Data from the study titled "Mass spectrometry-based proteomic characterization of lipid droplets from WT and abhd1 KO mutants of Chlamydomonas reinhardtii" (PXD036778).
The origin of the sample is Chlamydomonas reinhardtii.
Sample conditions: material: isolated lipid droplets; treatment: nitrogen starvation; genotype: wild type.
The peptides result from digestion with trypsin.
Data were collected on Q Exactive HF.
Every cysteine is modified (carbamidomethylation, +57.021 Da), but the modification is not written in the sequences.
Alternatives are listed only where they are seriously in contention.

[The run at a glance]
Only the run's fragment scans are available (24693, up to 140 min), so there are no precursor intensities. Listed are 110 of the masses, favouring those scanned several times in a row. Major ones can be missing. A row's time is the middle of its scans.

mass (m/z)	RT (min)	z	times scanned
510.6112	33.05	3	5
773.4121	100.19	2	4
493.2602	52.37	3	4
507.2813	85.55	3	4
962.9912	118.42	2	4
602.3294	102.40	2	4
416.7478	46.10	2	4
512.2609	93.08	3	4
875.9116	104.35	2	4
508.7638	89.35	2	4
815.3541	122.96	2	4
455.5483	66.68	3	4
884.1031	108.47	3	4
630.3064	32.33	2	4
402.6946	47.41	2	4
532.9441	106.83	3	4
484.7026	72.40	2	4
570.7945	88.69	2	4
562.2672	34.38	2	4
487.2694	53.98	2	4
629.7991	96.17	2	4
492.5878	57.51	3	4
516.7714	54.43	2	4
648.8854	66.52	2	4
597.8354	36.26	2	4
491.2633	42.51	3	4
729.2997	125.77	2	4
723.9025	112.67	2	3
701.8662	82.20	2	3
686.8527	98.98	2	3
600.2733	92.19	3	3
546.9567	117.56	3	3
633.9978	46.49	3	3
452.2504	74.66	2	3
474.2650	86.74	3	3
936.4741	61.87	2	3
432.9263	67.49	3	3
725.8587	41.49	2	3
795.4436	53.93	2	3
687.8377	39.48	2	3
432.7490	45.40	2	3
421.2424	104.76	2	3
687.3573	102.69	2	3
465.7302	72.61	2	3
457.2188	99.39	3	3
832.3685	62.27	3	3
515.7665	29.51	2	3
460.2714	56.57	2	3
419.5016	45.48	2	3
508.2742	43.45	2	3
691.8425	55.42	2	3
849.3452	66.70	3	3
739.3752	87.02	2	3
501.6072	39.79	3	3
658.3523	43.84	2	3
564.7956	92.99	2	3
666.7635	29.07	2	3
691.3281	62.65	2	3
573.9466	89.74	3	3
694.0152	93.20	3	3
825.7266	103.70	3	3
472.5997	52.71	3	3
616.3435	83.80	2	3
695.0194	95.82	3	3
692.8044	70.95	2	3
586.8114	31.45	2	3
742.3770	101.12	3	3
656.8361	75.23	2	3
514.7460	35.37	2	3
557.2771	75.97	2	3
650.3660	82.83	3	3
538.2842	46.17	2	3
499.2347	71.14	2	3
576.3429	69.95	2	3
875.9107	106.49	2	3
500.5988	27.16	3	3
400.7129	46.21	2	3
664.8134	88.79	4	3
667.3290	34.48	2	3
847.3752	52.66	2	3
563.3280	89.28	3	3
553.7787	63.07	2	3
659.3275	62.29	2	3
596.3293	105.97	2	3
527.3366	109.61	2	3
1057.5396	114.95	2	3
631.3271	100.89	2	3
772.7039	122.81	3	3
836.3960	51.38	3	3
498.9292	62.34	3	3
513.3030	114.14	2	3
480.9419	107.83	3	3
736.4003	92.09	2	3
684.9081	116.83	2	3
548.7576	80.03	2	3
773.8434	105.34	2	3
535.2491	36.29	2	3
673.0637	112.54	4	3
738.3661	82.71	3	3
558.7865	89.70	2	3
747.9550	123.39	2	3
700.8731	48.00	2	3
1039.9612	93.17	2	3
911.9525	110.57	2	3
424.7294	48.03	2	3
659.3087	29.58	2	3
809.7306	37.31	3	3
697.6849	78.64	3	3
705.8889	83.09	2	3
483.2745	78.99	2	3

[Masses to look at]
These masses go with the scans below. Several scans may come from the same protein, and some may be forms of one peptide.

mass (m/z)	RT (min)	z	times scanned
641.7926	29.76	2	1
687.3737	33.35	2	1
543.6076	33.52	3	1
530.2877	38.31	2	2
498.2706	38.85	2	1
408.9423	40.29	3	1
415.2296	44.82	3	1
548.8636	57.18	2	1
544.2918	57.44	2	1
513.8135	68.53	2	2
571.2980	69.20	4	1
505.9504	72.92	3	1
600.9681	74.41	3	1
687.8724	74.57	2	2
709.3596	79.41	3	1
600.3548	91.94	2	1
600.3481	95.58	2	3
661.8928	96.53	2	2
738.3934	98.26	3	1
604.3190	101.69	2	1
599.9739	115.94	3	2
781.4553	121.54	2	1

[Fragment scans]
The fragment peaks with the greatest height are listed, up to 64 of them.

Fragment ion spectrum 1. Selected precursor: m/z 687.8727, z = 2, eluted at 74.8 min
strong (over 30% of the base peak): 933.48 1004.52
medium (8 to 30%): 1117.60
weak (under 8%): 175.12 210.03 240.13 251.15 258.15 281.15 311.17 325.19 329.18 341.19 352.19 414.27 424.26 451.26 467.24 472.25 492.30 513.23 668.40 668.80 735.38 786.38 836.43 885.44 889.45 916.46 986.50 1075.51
ID: GTVLAPTNEAFVR (confidence 99%)
Source protein: FAS1 domain-containing protein (CHLRE_12g492600v5, A8JDR9)
Fragment ions: 175.12 y(1), 240.13 b(3)-H2O, 258.15 b(3), 424.26 b(5)-H2O, 467.24 y(8)++, 492.30 y(4), 513.23 internal-PTNEA, 735.38 y(6), 836.43 y(7), 916.46 y(8)-NH3, 933.48 y(8), 986.50 y(9)-H2O, 1004.52 y(9), 1117.60 y(10)

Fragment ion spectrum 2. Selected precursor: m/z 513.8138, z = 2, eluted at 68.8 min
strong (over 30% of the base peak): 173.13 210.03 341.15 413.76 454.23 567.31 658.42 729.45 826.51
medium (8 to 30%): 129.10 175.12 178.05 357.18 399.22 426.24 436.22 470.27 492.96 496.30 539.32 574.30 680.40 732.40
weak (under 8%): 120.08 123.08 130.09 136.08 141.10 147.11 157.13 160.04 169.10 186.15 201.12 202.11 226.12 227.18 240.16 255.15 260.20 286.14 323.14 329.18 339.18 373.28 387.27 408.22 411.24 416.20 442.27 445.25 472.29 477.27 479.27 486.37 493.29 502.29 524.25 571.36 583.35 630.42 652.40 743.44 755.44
ID: TVPAGDILIK (confidence 99%)
Source protein: cGMP-dependent protein kinase (CL-PK2, Q9FXQ0)
Fragment ions: 129.10 y(1)-H2O, 130.09 y(1)-NH3, 141.10 internal-PA-CO, 147.11 y(1), 169.10 internal-PA, 173.13 a(2), 201.12 b(2), 226.12 internal-PAG, 227.18 internal-IL, 260.20 y(2), 286.14 internal-GDI, 341.15 internal-PAGD, 357.18 internal-AGDI, 373.28 y(3), 399.22 internal-GDIL, 408.22 b(5)-H2O, 413.76 y(8)++, 426.24 b(5), 454.23 internal-PAGDI, 486.37 y(4), 567.31 internal-PAGDIL, 658.42 y(6), 729.45 y(7), 826.51 y(8)

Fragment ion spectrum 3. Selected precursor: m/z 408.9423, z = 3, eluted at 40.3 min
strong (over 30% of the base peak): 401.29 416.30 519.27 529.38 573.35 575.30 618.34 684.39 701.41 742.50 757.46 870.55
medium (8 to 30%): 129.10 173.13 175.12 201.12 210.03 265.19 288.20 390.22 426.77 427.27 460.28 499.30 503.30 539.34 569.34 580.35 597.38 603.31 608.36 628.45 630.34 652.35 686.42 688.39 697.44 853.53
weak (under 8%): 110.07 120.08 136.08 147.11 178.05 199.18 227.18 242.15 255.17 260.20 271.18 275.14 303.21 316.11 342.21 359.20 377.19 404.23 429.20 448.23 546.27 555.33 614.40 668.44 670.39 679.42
ID: KLIQGGVLLRK (confidence 99%)
Source protein: NADH:ubiquinone reductase (non-electrogenic) (CHLRE_16g691552v5, A0A2K3CWA6)
Fragment ions: 129.10 y(1)-H2O, 147.11 y(1), 265.19 y(4)++, 303.21 y(2), 416.30 y(3), 529.38 y(4), 580.35 b(6)-NH3, 597.38 b(6), 628.45 y(5), 679.42 b(7)-NH3, 742.50 y(7), 853.53 y(8)-NH3, 870.55 y(8)

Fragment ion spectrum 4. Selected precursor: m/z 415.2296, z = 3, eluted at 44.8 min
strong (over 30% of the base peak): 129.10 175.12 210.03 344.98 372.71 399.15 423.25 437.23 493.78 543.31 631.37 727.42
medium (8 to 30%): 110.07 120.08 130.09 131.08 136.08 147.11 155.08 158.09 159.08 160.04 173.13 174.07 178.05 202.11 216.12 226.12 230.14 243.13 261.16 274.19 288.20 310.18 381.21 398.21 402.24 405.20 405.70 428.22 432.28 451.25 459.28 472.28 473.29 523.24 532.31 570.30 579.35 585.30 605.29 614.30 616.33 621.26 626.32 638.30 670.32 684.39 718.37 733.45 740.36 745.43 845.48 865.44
ID: SAVLELGDAGRR (confidence 99%)
Source protein: NADH:ubiquinone reductase (non-electrogenic) (CHLRE_16g691552v5, A0A2K3CWA6)
Fragment ions: 131.08 a(2), 158.09 y(1)-NH3, 159.08 b(2), 175.12 y(1), 230.14 y(4)++, 372.71 y(7)++, 428.22 y(8)-H2O++, 437.23 y(8)++, 459.28 y(4), 493.78 y(9)++, 543.31 y(10)++, 614.30 y(6)-NH3

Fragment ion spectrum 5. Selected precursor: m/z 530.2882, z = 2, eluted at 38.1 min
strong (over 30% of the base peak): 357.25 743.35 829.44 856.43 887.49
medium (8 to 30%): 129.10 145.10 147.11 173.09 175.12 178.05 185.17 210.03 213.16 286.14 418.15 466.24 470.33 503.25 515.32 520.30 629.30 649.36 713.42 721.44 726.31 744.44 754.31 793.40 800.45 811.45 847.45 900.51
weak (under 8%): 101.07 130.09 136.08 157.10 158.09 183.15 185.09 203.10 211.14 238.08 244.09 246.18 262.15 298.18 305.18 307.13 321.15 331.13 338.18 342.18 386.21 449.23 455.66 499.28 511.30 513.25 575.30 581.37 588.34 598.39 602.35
ID: TASSDQLPLK (confidence 99%)
Source protein: NADH:ubiquinone reductase (non-electrogenic) (CHLRE_16g691552v5, A0A2K3CWA6)
Fragment ions: 101.07 imm(Q), 129.10 y(1)-H2O, 130.09 y(1)-NH3, 145.10 a(2), 147.11 y(1), 173.09 b(2), 331.13 internal-SDQ, 357.25 y(3), 470.33 y(4), 581.37 y(5)-NH3, 598.39 y(5), 713.42 y(6), 800.45 y(7), 887.49 y(8)

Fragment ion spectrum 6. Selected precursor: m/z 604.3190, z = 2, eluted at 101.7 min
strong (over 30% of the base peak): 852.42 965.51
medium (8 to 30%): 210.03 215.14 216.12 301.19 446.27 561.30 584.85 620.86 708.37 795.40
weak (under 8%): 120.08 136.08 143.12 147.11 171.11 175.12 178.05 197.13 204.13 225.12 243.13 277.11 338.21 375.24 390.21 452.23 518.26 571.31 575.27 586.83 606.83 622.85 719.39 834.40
ID: ELLGSFDASLR (confidence 99%)
Source protein: NADH:ubiquinone reductase (non-electrogenic) (CHLRE_16g691552v5, A0A2K3CWA6)
Fragment ions: 120.08 imm(F), 143.12 internal-LG-CO, 171.11 internal-LG, 175.12 y(1), 215.14 a(2), 225.12 b(2)-H2O, 243.13 b(2), 338.21 b(3)-H2O, 375.24 y(3), 446.27 y(4), 561.30 y(5), 708.37 y(6), 795.40 y(7), 852.42 y(8), 965.51 y(9)

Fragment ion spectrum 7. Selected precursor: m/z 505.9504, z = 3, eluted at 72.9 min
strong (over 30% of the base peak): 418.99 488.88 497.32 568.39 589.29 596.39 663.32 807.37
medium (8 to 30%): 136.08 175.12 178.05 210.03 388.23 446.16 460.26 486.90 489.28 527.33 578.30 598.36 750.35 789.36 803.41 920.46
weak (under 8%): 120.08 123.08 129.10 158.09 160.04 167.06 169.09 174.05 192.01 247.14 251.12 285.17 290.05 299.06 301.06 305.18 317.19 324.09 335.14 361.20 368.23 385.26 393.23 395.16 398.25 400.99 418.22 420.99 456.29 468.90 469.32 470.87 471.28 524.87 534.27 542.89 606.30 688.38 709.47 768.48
ID: QRLVVLGSGW(+31.99)AAAR (confidence 90%)
Source protein: NADH:ubiquinone reductase (non-electrogenic) (CHLRE_16g691552v5, A0A2K3CWA6)
Fragment ions: 158.09 y(1)-NH3, 175.12 y(1), 285.17 b(2), 317.19 y(3), 388.23 y(4), 398.25 b(3), 469.32 a(4), 497.32 b(4), 568.39 a(5), 596.39 b(5), 606.30 y(5), 663.32 y(6), 709.47 b(6), 750.35 y(7), 789.36 y(8)-H2O, 807.37 y(8), 920.46 y(9)

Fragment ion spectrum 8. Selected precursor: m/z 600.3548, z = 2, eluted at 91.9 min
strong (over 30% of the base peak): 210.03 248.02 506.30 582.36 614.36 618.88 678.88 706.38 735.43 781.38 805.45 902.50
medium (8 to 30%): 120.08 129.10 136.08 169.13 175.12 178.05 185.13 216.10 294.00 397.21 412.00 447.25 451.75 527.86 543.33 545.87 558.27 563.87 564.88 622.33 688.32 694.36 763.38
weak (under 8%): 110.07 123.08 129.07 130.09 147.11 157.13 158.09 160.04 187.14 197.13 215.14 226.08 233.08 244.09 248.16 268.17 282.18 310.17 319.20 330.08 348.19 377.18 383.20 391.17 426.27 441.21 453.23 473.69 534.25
ID: LALPVAEPVYK (confidence 99%)
Source protein: Uncharacterized protein (CHLRE_12g537641v5, A0A2K3D5A5)
Fragment ions: 129.10 y(1)-H2O, 130.09 y(1)-NH3, 136.08 imm(Y), 147.11 y(1), 157.13 a(2), 185.13 b(2), 268.17 internal-PVA, 282.18 internal-ALP, 310.17 y(2), 397.21 internal-PVAE, 451.75 y(8)++, 506.30 y(4), 706.38 y(6), 805.45 y(7), 902.50 y(8)

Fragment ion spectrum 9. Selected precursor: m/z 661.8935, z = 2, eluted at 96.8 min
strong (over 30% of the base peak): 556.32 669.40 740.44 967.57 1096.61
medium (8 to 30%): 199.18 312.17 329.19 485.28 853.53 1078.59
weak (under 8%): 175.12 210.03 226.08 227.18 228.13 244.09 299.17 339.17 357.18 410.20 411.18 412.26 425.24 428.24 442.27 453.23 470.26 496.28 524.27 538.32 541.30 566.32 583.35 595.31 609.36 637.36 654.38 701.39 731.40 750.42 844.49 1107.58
ID: LIENIALAGVPGR (confidence 99%)
Source protein: NADH:ubiquinone reductase (non-electrogenic) (CHLRE_16g691552v5, A0A2K3CWA6)
Fragment ions: 175.12 y(1), 199.18 a(2), 226.08 internal-EN-H2O, 227.18 b(2), 228.13 internal-NI, 244.09 internal-EN, 299.17 internal-NIA, 312.17 y(3)-NH3, 329.19 y(3), 339.17 internal-IEN-H2O, 357.18 internal-IEN, 412.26 internal-NIAL, 442.27 a(4), 453.23 b(4)-NH3, 470.26 b(4), 485.28 y(5), 556.32 y(6), 566.32 b(5)-NH3, 583.35 b(5), 637.36 b(6)-NH3, 654.38 b(6), 669.40 y(7), 740.44 y(8), 853.53 y(9), 967.57 y(10), 1078.59 y(11)-H2O, 1096.61 y(11)

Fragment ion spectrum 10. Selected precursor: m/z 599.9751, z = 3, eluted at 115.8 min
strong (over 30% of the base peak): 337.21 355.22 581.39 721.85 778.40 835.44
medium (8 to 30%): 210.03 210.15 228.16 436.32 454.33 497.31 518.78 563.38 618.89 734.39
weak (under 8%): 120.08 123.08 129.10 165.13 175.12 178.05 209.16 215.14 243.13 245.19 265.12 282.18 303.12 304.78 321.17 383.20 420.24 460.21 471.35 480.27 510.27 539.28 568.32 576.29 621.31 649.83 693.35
ID: ELLGSFDASLREYAAR (confidence 99%)
Source protein: NADH:ubiquinone reductase (non-electrogenic) (CHLRE_16g691552v5, A0A2K3CWA6)
Fragment ions: 120.08 imm(F), 175.12 y(1), 215.14 a(2), 243.13 b(2), 383.20 y(6)++, 510.27 y(9)-NH3++, 518.78 y(9)++, 576.29 y(10)++, 649.83 y(11)++, 693.35 y(12)++, 721.85 y(13)++, 778.40 y(14)++

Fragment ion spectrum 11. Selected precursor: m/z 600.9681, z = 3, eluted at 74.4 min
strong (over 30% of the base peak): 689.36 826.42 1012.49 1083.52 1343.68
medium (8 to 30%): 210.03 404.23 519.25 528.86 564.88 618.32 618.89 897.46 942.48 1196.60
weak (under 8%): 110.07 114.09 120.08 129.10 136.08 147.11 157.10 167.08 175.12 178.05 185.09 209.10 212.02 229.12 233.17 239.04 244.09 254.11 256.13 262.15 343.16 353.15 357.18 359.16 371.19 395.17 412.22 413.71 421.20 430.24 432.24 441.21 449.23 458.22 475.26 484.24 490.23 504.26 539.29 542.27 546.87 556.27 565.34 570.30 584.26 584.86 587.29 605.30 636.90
ID: PSSSVFIADAHAVDAASR (confidence 99%)
Source protein: NADH:ubiquinone reductase (non-electrogenic) (CHLRE_16g691552v5, A0A2K3CWA6)
Fragment ions: 110.07 imm(H), 120.08 imm(F), 157.10 a(2), 167.08 b(2)-H2O, 175.12 y(1), 185.09 b(2), 209.10 internal-AH, 254.11 b(3)-H2O, 262.15 y(2), 357.18 internal-AVDA, 359.16 b(4), 371.19 internal-IADA, 395.17 internal-ADAH, 404.23 y(4), 413.71 y(8)++, 449.23 y(9)++, 458.22 b(5), 519.25 y(5), 542.27 y(11)++, 587.29 b(6)-H2O, 605.30 b(6), 618.32 y(6), 689.36 y(7), 826.42 y(8), 897.46 y(9), 1012.49 y(10), 1083.52 y(11), 1196.60 y(12), 1343.68 y(13)

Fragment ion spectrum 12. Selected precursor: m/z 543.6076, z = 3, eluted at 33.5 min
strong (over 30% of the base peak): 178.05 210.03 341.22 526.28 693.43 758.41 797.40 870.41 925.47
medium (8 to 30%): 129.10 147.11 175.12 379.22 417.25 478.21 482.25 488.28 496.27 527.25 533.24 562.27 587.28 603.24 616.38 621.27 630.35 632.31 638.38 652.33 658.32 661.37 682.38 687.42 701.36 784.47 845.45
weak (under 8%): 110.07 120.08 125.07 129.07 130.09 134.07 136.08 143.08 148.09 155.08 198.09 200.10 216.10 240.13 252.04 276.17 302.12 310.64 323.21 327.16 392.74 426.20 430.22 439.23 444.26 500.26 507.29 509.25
ID: TPEQM(+15.99)QGGPAFKPPK (confidence 90%)
Source protein: Uncharacterized protein (CHLRE_17g704550v5, A8IPU0)
Fragment ions: 120.08 imm(F), 129.10 y(1)-H2O, 130.09 y(1)-NH3, 147.11 y(1), 323.21 y(3)-H2O, 341.22 y(3), 392.74 y(7)++, 603.24 b(5), 616.38 y(5), 687.42 y(6), 784.47 y(7)

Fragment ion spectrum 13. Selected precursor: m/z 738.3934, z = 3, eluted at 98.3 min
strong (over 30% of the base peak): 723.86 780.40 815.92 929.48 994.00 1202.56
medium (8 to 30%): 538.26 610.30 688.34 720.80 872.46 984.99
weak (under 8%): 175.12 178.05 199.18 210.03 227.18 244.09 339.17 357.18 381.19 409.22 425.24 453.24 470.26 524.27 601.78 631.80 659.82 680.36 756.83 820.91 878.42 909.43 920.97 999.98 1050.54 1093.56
Against scan 9, the neutral mass is about 890.39 Da heavier. Recurring here: scan 9's b(2), b(4) and y(1).
ID: LIENIALAGVPGRQQDEFSR (confidence 99%)
Source protein: NADH:ubiquinone reductase (non-electrogenic) (CHLRE_16g691552v5, A0A2K3CWA6)
Fragment ions: 175.12 y(1), 199.18 a(2), 227.18 b(2), 244.09 internal-EN, 339.17 internal-IEN-H2O, 357.18 internal-IEN, 409.22 y(3), 453.24 b(4)-NH3, 470.26 b(4), 538.26 y(4), 601.78 y(10)-NH3++, 610.30 y(10)++, 659.82 y(11)++, 688.34 y(12)++, 723.86 y(13)++, 780.40 y(14)++, 815.92 y(15)++, 872.46 y(16)++, 920.97 y(17)-NH3++, 929.48 y(17)++, 984.99 y(18)-H2O++, 994.00 y(18)++, 1050.54 y(19)++, 1202.56 y(10)-NH3

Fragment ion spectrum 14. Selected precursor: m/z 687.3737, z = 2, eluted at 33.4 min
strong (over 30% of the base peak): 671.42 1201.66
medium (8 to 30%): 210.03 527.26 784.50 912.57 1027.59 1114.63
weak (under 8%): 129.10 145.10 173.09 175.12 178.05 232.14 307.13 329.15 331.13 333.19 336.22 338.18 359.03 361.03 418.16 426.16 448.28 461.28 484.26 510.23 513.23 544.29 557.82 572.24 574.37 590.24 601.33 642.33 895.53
Compared with scan 5, this peptide measures about 314.17 Da heavier. Recurring here: that scan's b(2). Moved by the same mass: scan 5's y(1) to 461.28 (y(4) here), y(3) to 671.42 (y(6) here), y(4) to 784.50 (y(7) here), y(5) to 912.57 (y(8) here), y(6) to 1027.59 (y(9) here).
ID: TASSDQLPLKTGR (confidence 99%)
Source protein: NADH:ubiquinone reductase (non-electrogenic) (CHLRE_16g691552v5, A0A2K3CWA6)
Fragment ions: 145.10 a(2), 173.09 b(2), 175.12 y(1), 232.14 y(2), 329.15 b(4)-H2O, 331.13 internal-SDQ, 333.19 y(3), 336.22 y(6)++, 418.16 internal-SSDQ, 448.28 y(8)-NH3++, 461.28 y(4), 557.82 y(10)++, 572.24 b(6)-H2O, 574.37 y(5), 590.24 b(6), 601.33 y(11)++, 671.42 y(6), 784.50 y(7), 895.53 y(8)-NH3, 912.57 y(8), 1027.59 y(9), 1114.63 y(10), 1201.66 y(11)

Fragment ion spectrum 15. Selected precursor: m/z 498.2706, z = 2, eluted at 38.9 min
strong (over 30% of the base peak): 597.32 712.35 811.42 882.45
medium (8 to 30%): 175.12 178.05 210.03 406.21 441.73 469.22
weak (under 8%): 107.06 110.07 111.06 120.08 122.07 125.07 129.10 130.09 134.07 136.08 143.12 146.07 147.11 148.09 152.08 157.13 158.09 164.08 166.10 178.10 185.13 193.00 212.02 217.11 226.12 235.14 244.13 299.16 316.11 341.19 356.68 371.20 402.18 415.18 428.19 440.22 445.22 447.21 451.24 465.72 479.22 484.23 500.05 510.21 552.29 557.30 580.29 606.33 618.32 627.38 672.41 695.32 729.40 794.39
ID: IAVDKYMR (confidence 99%)
Source protein: NADH:ubiquinone reductase (non-electrogenic) (CHLRE_16g691552v5, A0A2K3CWA6)
Fragment ions: 136.08 imm(Y), 157.13 a(2), 158.09 y(1)-NH3, 175.12 y(1), 185.13 b(2), 244.13 internal-DK, 299.16 y(4)++, 356.68 y(5)++, 406.21 y(6)++, 441.73 y(7)++, 469.22 y(3), 580.29 y(4)-NH3, 597.32 y(4), 695.32 y(5)-NH3, 712.35 y(5), 794.39 y(6)-NH3, 811.42 y(6), 882.45 y(7)

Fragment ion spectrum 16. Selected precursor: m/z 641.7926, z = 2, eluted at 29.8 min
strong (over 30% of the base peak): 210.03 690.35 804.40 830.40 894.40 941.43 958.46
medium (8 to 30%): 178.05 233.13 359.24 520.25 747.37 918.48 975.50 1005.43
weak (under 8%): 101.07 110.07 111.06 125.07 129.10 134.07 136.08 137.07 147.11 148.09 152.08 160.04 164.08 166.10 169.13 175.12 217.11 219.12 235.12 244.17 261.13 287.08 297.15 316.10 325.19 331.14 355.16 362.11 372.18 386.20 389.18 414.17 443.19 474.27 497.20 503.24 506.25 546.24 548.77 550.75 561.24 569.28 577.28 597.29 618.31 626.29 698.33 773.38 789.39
ID: M(+15.99)LQGM(+15.99)SEDLAR (confidence 99%)
Source protein: cGMP-dependent protein kinase (CL-PK2, Q9FXQ0)
Fragment ions: 101.07 imm(Q), 175.12 y(1), 233.13 a(2), 261.13 b(2), 325.19 b(3)-CH4SO, 359.24 y(3), 389.18 b(3), 474.27 y(4), 690.35 y(6), 773.38 y(7)-CH4SO, 830.40 y(8)-CH4SO, 894.40 y(8), 958.46 y(9)-CH4SO, 1005.43 y(9)-NH3

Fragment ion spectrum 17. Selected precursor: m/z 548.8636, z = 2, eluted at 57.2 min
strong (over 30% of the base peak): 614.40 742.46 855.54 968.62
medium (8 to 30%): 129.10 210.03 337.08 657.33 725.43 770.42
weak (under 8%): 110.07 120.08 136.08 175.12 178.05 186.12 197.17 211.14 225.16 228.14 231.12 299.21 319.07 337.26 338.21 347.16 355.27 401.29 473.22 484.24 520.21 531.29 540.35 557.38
Compared with scan 3, the neutral mass is about 128.09 Da lighter. Shifted by that mass: scan 3's y(2) to 175.12 (y(1) here), y(4) to 401.29 (y(3) here), y(7) to 614.40 (y(6) here), y(8) to 742.46 (y(7) here).
ID: KLIQGGVLLR (confidence 99%)
Source protein: NADH:ubiquinone reductase (non-electrogenic) (CHLRE_16g691552v5, A0A2K3CWA6)
Fragment ions: 175.12 y(1), 225.16 b(2)-NH3, 337.26 b(3)-H2O, 355.27 b(3), 401.29 y(3), 540.35 b(5), 557.38 y(5), 614.40 y(6), 725.43 y(7)-NH3, 742.46 y(7), 855.54 y(8), 968.62 y(9)

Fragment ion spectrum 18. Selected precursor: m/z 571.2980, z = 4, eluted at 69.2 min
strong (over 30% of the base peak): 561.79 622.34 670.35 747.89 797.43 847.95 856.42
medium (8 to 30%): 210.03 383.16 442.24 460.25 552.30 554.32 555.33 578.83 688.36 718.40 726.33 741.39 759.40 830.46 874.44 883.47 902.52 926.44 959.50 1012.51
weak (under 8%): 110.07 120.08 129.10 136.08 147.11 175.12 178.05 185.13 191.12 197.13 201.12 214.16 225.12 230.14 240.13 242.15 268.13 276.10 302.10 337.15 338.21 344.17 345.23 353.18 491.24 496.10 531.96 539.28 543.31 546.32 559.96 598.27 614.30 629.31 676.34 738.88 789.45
Compared with scan 4, the neutral mass is about 1038.50 Da heavier. Recurring here: that scan's y(1), y(4)++ and y(10)++.
ID: QLGAM(+15.99)ATVGGHSAVLELGDAGRR (confidence 90%)
Source protein: NADH:ubiquinone reductase (non-electrogenic) (CHLRE_16g691552v5, A0A2K3CWA6)
Fragment ions: 110.07 imm(H), 175.12 y(1), 201.12 internal-TV, 214.16 a(2), 225.12 b(2)-NH3, 230.14 y(4)++, 242.15 b(2), 276.10 internal-GAM(+15.99), 353.18 b(4)-NH3, 531.96 y(16)+++, 543.31 y(10)++, 578.83 y(11)++, 614.30 y(6)-NH3, 622.34 y(12)++, 738.88 y(15)-H2O++, 747.89 y(15)++, 797.43 y(16)++, 847.95 y(17)++, 856.42 y(8)-NH3, 883.47 y(18)++, 1012.51 y(21)-NH3++

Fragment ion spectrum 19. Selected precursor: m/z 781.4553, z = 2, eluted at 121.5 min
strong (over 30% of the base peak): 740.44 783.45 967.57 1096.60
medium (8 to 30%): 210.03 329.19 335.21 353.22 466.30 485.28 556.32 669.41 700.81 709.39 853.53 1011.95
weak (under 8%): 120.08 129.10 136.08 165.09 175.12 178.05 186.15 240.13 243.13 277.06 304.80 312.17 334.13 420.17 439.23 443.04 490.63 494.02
Against scan 9, this peptide measures about 239.12 Da heavier. Recurring here: scan 9's y(1), y(3), y(5), y(6), y(7), y(8), y(9) and y(10). Shifted by that mass: that scan's b(2) to 466.30 (b(4) here), b(4) to 709.39 (b(6) here).
ID: (-17.03)-QKLIENIALAGVPGR (confidence 99%)
Source protein: NADH:ubiquinone reductase (non-electrogenic) (CHLRE_16g691552v5, A0A2K3CWA6)
Fragment ions: 175.12 y(1), 240.13 b(2), 243.13 internal-IE, 312.17 y(3)-NH3, 329.19 y(3), 335.21 y(7)++, 353.22 b(3), 466.30 b(4), 485.28 y(5), 556.32 y(6), 669.41 y(7), 709.39 b(6), 740.44 y(8), 853.53 y(9), 967.57 y(10)

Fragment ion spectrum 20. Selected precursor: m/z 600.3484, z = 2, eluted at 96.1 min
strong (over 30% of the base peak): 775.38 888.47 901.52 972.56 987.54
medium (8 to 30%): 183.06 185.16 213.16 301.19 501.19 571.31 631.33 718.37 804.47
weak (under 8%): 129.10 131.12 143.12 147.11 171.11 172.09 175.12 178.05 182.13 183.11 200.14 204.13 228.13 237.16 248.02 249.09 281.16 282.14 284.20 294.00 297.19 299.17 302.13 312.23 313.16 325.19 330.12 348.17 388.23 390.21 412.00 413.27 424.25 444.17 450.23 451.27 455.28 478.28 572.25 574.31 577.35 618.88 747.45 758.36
ID: LVVLGSGWAAAR (confidence 99%)
Source protein: NADH:ubiquinone reductase (non-electrogenic) (CHLRE_16g691552v5, A0A2K3CWA6)
Fragment ions: 143.12 internal-LG-CO, 171.11 internal-LG, 175.12 y(1), 185.16 a(2), 213.16 b(2), 312.23 b(3), 388.23 y(4), 574.31 y(5), 631.33 y(6), 758.36 y(8)-NH3, 775.38 y(8), 888.47 y(9), 987.54 y(10)

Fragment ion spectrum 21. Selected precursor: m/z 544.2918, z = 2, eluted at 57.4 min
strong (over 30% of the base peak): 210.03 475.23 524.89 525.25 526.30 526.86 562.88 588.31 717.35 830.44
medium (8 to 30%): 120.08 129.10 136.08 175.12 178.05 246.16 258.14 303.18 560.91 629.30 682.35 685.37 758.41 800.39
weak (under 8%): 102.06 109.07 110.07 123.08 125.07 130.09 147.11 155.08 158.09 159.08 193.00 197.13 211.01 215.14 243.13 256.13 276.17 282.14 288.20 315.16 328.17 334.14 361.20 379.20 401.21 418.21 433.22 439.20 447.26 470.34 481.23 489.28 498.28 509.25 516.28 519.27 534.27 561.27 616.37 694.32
Against scan 4, the neutral mass is about 156.10 Da lighter. Shared peaks include that scan's b(2) and y(1). Shifted by that mass: scan 4's y(4) to 303.18 (y(3) here).
ID: SAVLELGDAGR (confidence 99%)
Source protein: NADH:ubiquinone reductase (non-electrogenic) (CHLRE_16g691552v5, A0A2K3CWA6)
Fragment ions: 102.06 imm(E), 158.09 y(1)-NH3, 159.08 b(2), 175.12 y(1), 258.14 b(3), 303.18 y(3), 418.21 y(4), 475.23 y(5), 588.31 y(6), 717.35 y(7), 830.44 y(8)

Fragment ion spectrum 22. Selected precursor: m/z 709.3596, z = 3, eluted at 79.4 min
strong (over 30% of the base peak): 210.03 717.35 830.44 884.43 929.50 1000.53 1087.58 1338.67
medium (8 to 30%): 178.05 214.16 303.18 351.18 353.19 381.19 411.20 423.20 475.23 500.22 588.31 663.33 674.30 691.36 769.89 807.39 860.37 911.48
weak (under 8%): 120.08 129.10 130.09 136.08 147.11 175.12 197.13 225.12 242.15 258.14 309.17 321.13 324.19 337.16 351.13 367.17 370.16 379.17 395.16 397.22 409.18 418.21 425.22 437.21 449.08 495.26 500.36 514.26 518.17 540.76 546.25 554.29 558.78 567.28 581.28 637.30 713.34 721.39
Compared with scan 21, this peptide measures about 1038.49 Da heavier. The peaks in common include that scan's y(1), y(3), y(4), y(5), y(6), y(7) and y(8).
ID: QLGAM(+15.99)ATVGGHSAVLELGDAGR (confidence 99%)
Source protein: NADH:ubiquinone reductase (non-electrogenic) (CHLRE_16g691552v5, A0A2K3CWA6)
Fragment ions: 175.12 y(1), 214.16 a(2), 225.12 b(2)-NH3, 242.15 b(2), 258.14 internal-TVG, 303.18 y(3), 353.19 b(4)-NH3, 418.21 y(4), 475.23 y(5), 500.22 b(5)-NH3, 588.31 y(6), 717.35 y(7), 769.89 b(16)++, 830.44 y(8), 884.43 b(10)-H2O, 911.48 y(9)-H2O, 929.50 y(9), 1000.53 y(10), 1087.58 y(11), 1338.67 y(14)

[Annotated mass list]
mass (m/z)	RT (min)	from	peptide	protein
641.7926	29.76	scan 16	M(+15.99)LQGM(+15.99)SEDLAR	CL-PK2
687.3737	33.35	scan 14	TASSDQLPLKTGR	NADH:ubiquinone reductase (non-electrogenic) (A0A2K3CWA6)
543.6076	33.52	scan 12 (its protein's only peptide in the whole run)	TPEQM(+15.99)QGGPAFKPPK	Uncharacterized protein (A8IPU0) (rests on one peptide)
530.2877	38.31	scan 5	TASSDQLPLK	NADH:ubiquinone reductase (non-electrogenic) (A0A2K3CWA6)
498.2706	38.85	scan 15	IAVDKYMR	NADH:ubiquinone reductase (non-electrogenic) (A0A2K3CWA6)
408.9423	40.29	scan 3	KLIQGGVLLRK	NADH:ubiquinone reductase (non-electrogenic) (A0A2K3CWA6)
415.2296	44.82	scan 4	SAVLELGDAGRR	NADH:ubiquinone reductase (non-electrogenic) (A0A2K3CWA6)
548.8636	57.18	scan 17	KLIQGGVLLR	NADH:ubiquinone reductase (non-electrogenic) (A0A2K3CWA6)
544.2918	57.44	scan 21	SAVLELGDAGR	NADH:ubiquinone reductase (non-electrogenic) (A0A2K3CWA6)
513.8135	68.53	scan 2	TVPAGDILIK	CL-PK2
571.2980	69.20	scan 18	QLGAM(+15.99)ATVGGHSAVLELGDAGRR	NADH:ubiquinone reductase (non-electrogenic) (A0A2K3CWA6)
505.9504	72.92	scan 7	QRLVVLGSGW(+31.99)AAAR	NADH:ubiquinone reductase (non-electrogenic) (A0A2K3CWA6)
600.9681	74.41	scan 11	PSSSVFIADAHAVDAASR	NADH:ubiquinone reductase (non-electrogenic) (A0A2K3CWA6)
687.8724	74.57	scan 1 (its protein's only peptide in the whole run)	GTVLAPTNEAFVR	FAS1 domain-containing protein (A8JDR9) (rests on one peptide)
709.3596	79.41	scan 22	QLGAM(+15.99)ATVGGHSAVLELGDAGR	NADH:ubiquinone reductase (non-electrogenic) (A0A2K3CWA6)
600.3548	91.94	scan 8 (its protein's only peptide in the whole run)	LALPVAEPVYK	Uncharacterized protein (A0A2K3D5A5) (rests on one peptide)
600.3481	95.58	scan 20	LVVLGSGWAAAR	NADH:ubiquinone reductase (non-electrogenic) (A0A2K3CWA6)
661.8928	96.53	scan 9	LIENIALAGVPGR	NADH:ubiquinone reductase (non-electrogenic) (A0A2K3CWA6)
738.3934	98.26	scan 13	LIENIALAGVPGRQQDEFSR	NADH:ubiquinone reductase (non-electrogenic) (A0A2K3CWA6)
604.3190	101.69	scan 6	ELLGSFDASLR	NADH:ubiquinone reductase (non-electrogenic) (A0A2K3CWA6)
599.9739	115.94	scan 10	ELLGSFDASLREYAAR	NADH:ubiquinone reductase (non-electrogenic) (A0A2K3CWA6)
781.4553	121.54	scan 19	(-17.03)-QKLIENIALAGVPGR	NADH:ubiquinone reductase (non-electrogenic) (A0A2K3CWA6)

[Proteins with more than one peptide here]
- Scans 2 and 16: 2 peptides of cGMP-dependent protein kinase (CL-PK2, Q9FXQ0). These scans cover residues 77-86 and 488-498 of its 718 residues.
- Scans 3, 4, 5, 6, 7, 9, 10, 11, 13, 14, 15, 17, 18, 19, 20, 21 and 22: 17 peptides of NADH:ubiquinone reductase (non-electrogenic) (CHLRE_16g691552v5, A0A2K3CWA6). These scans cover residues 57-83, 137-154, 207-228, 276-302, 351-358 and 474-496 of its 543 residues.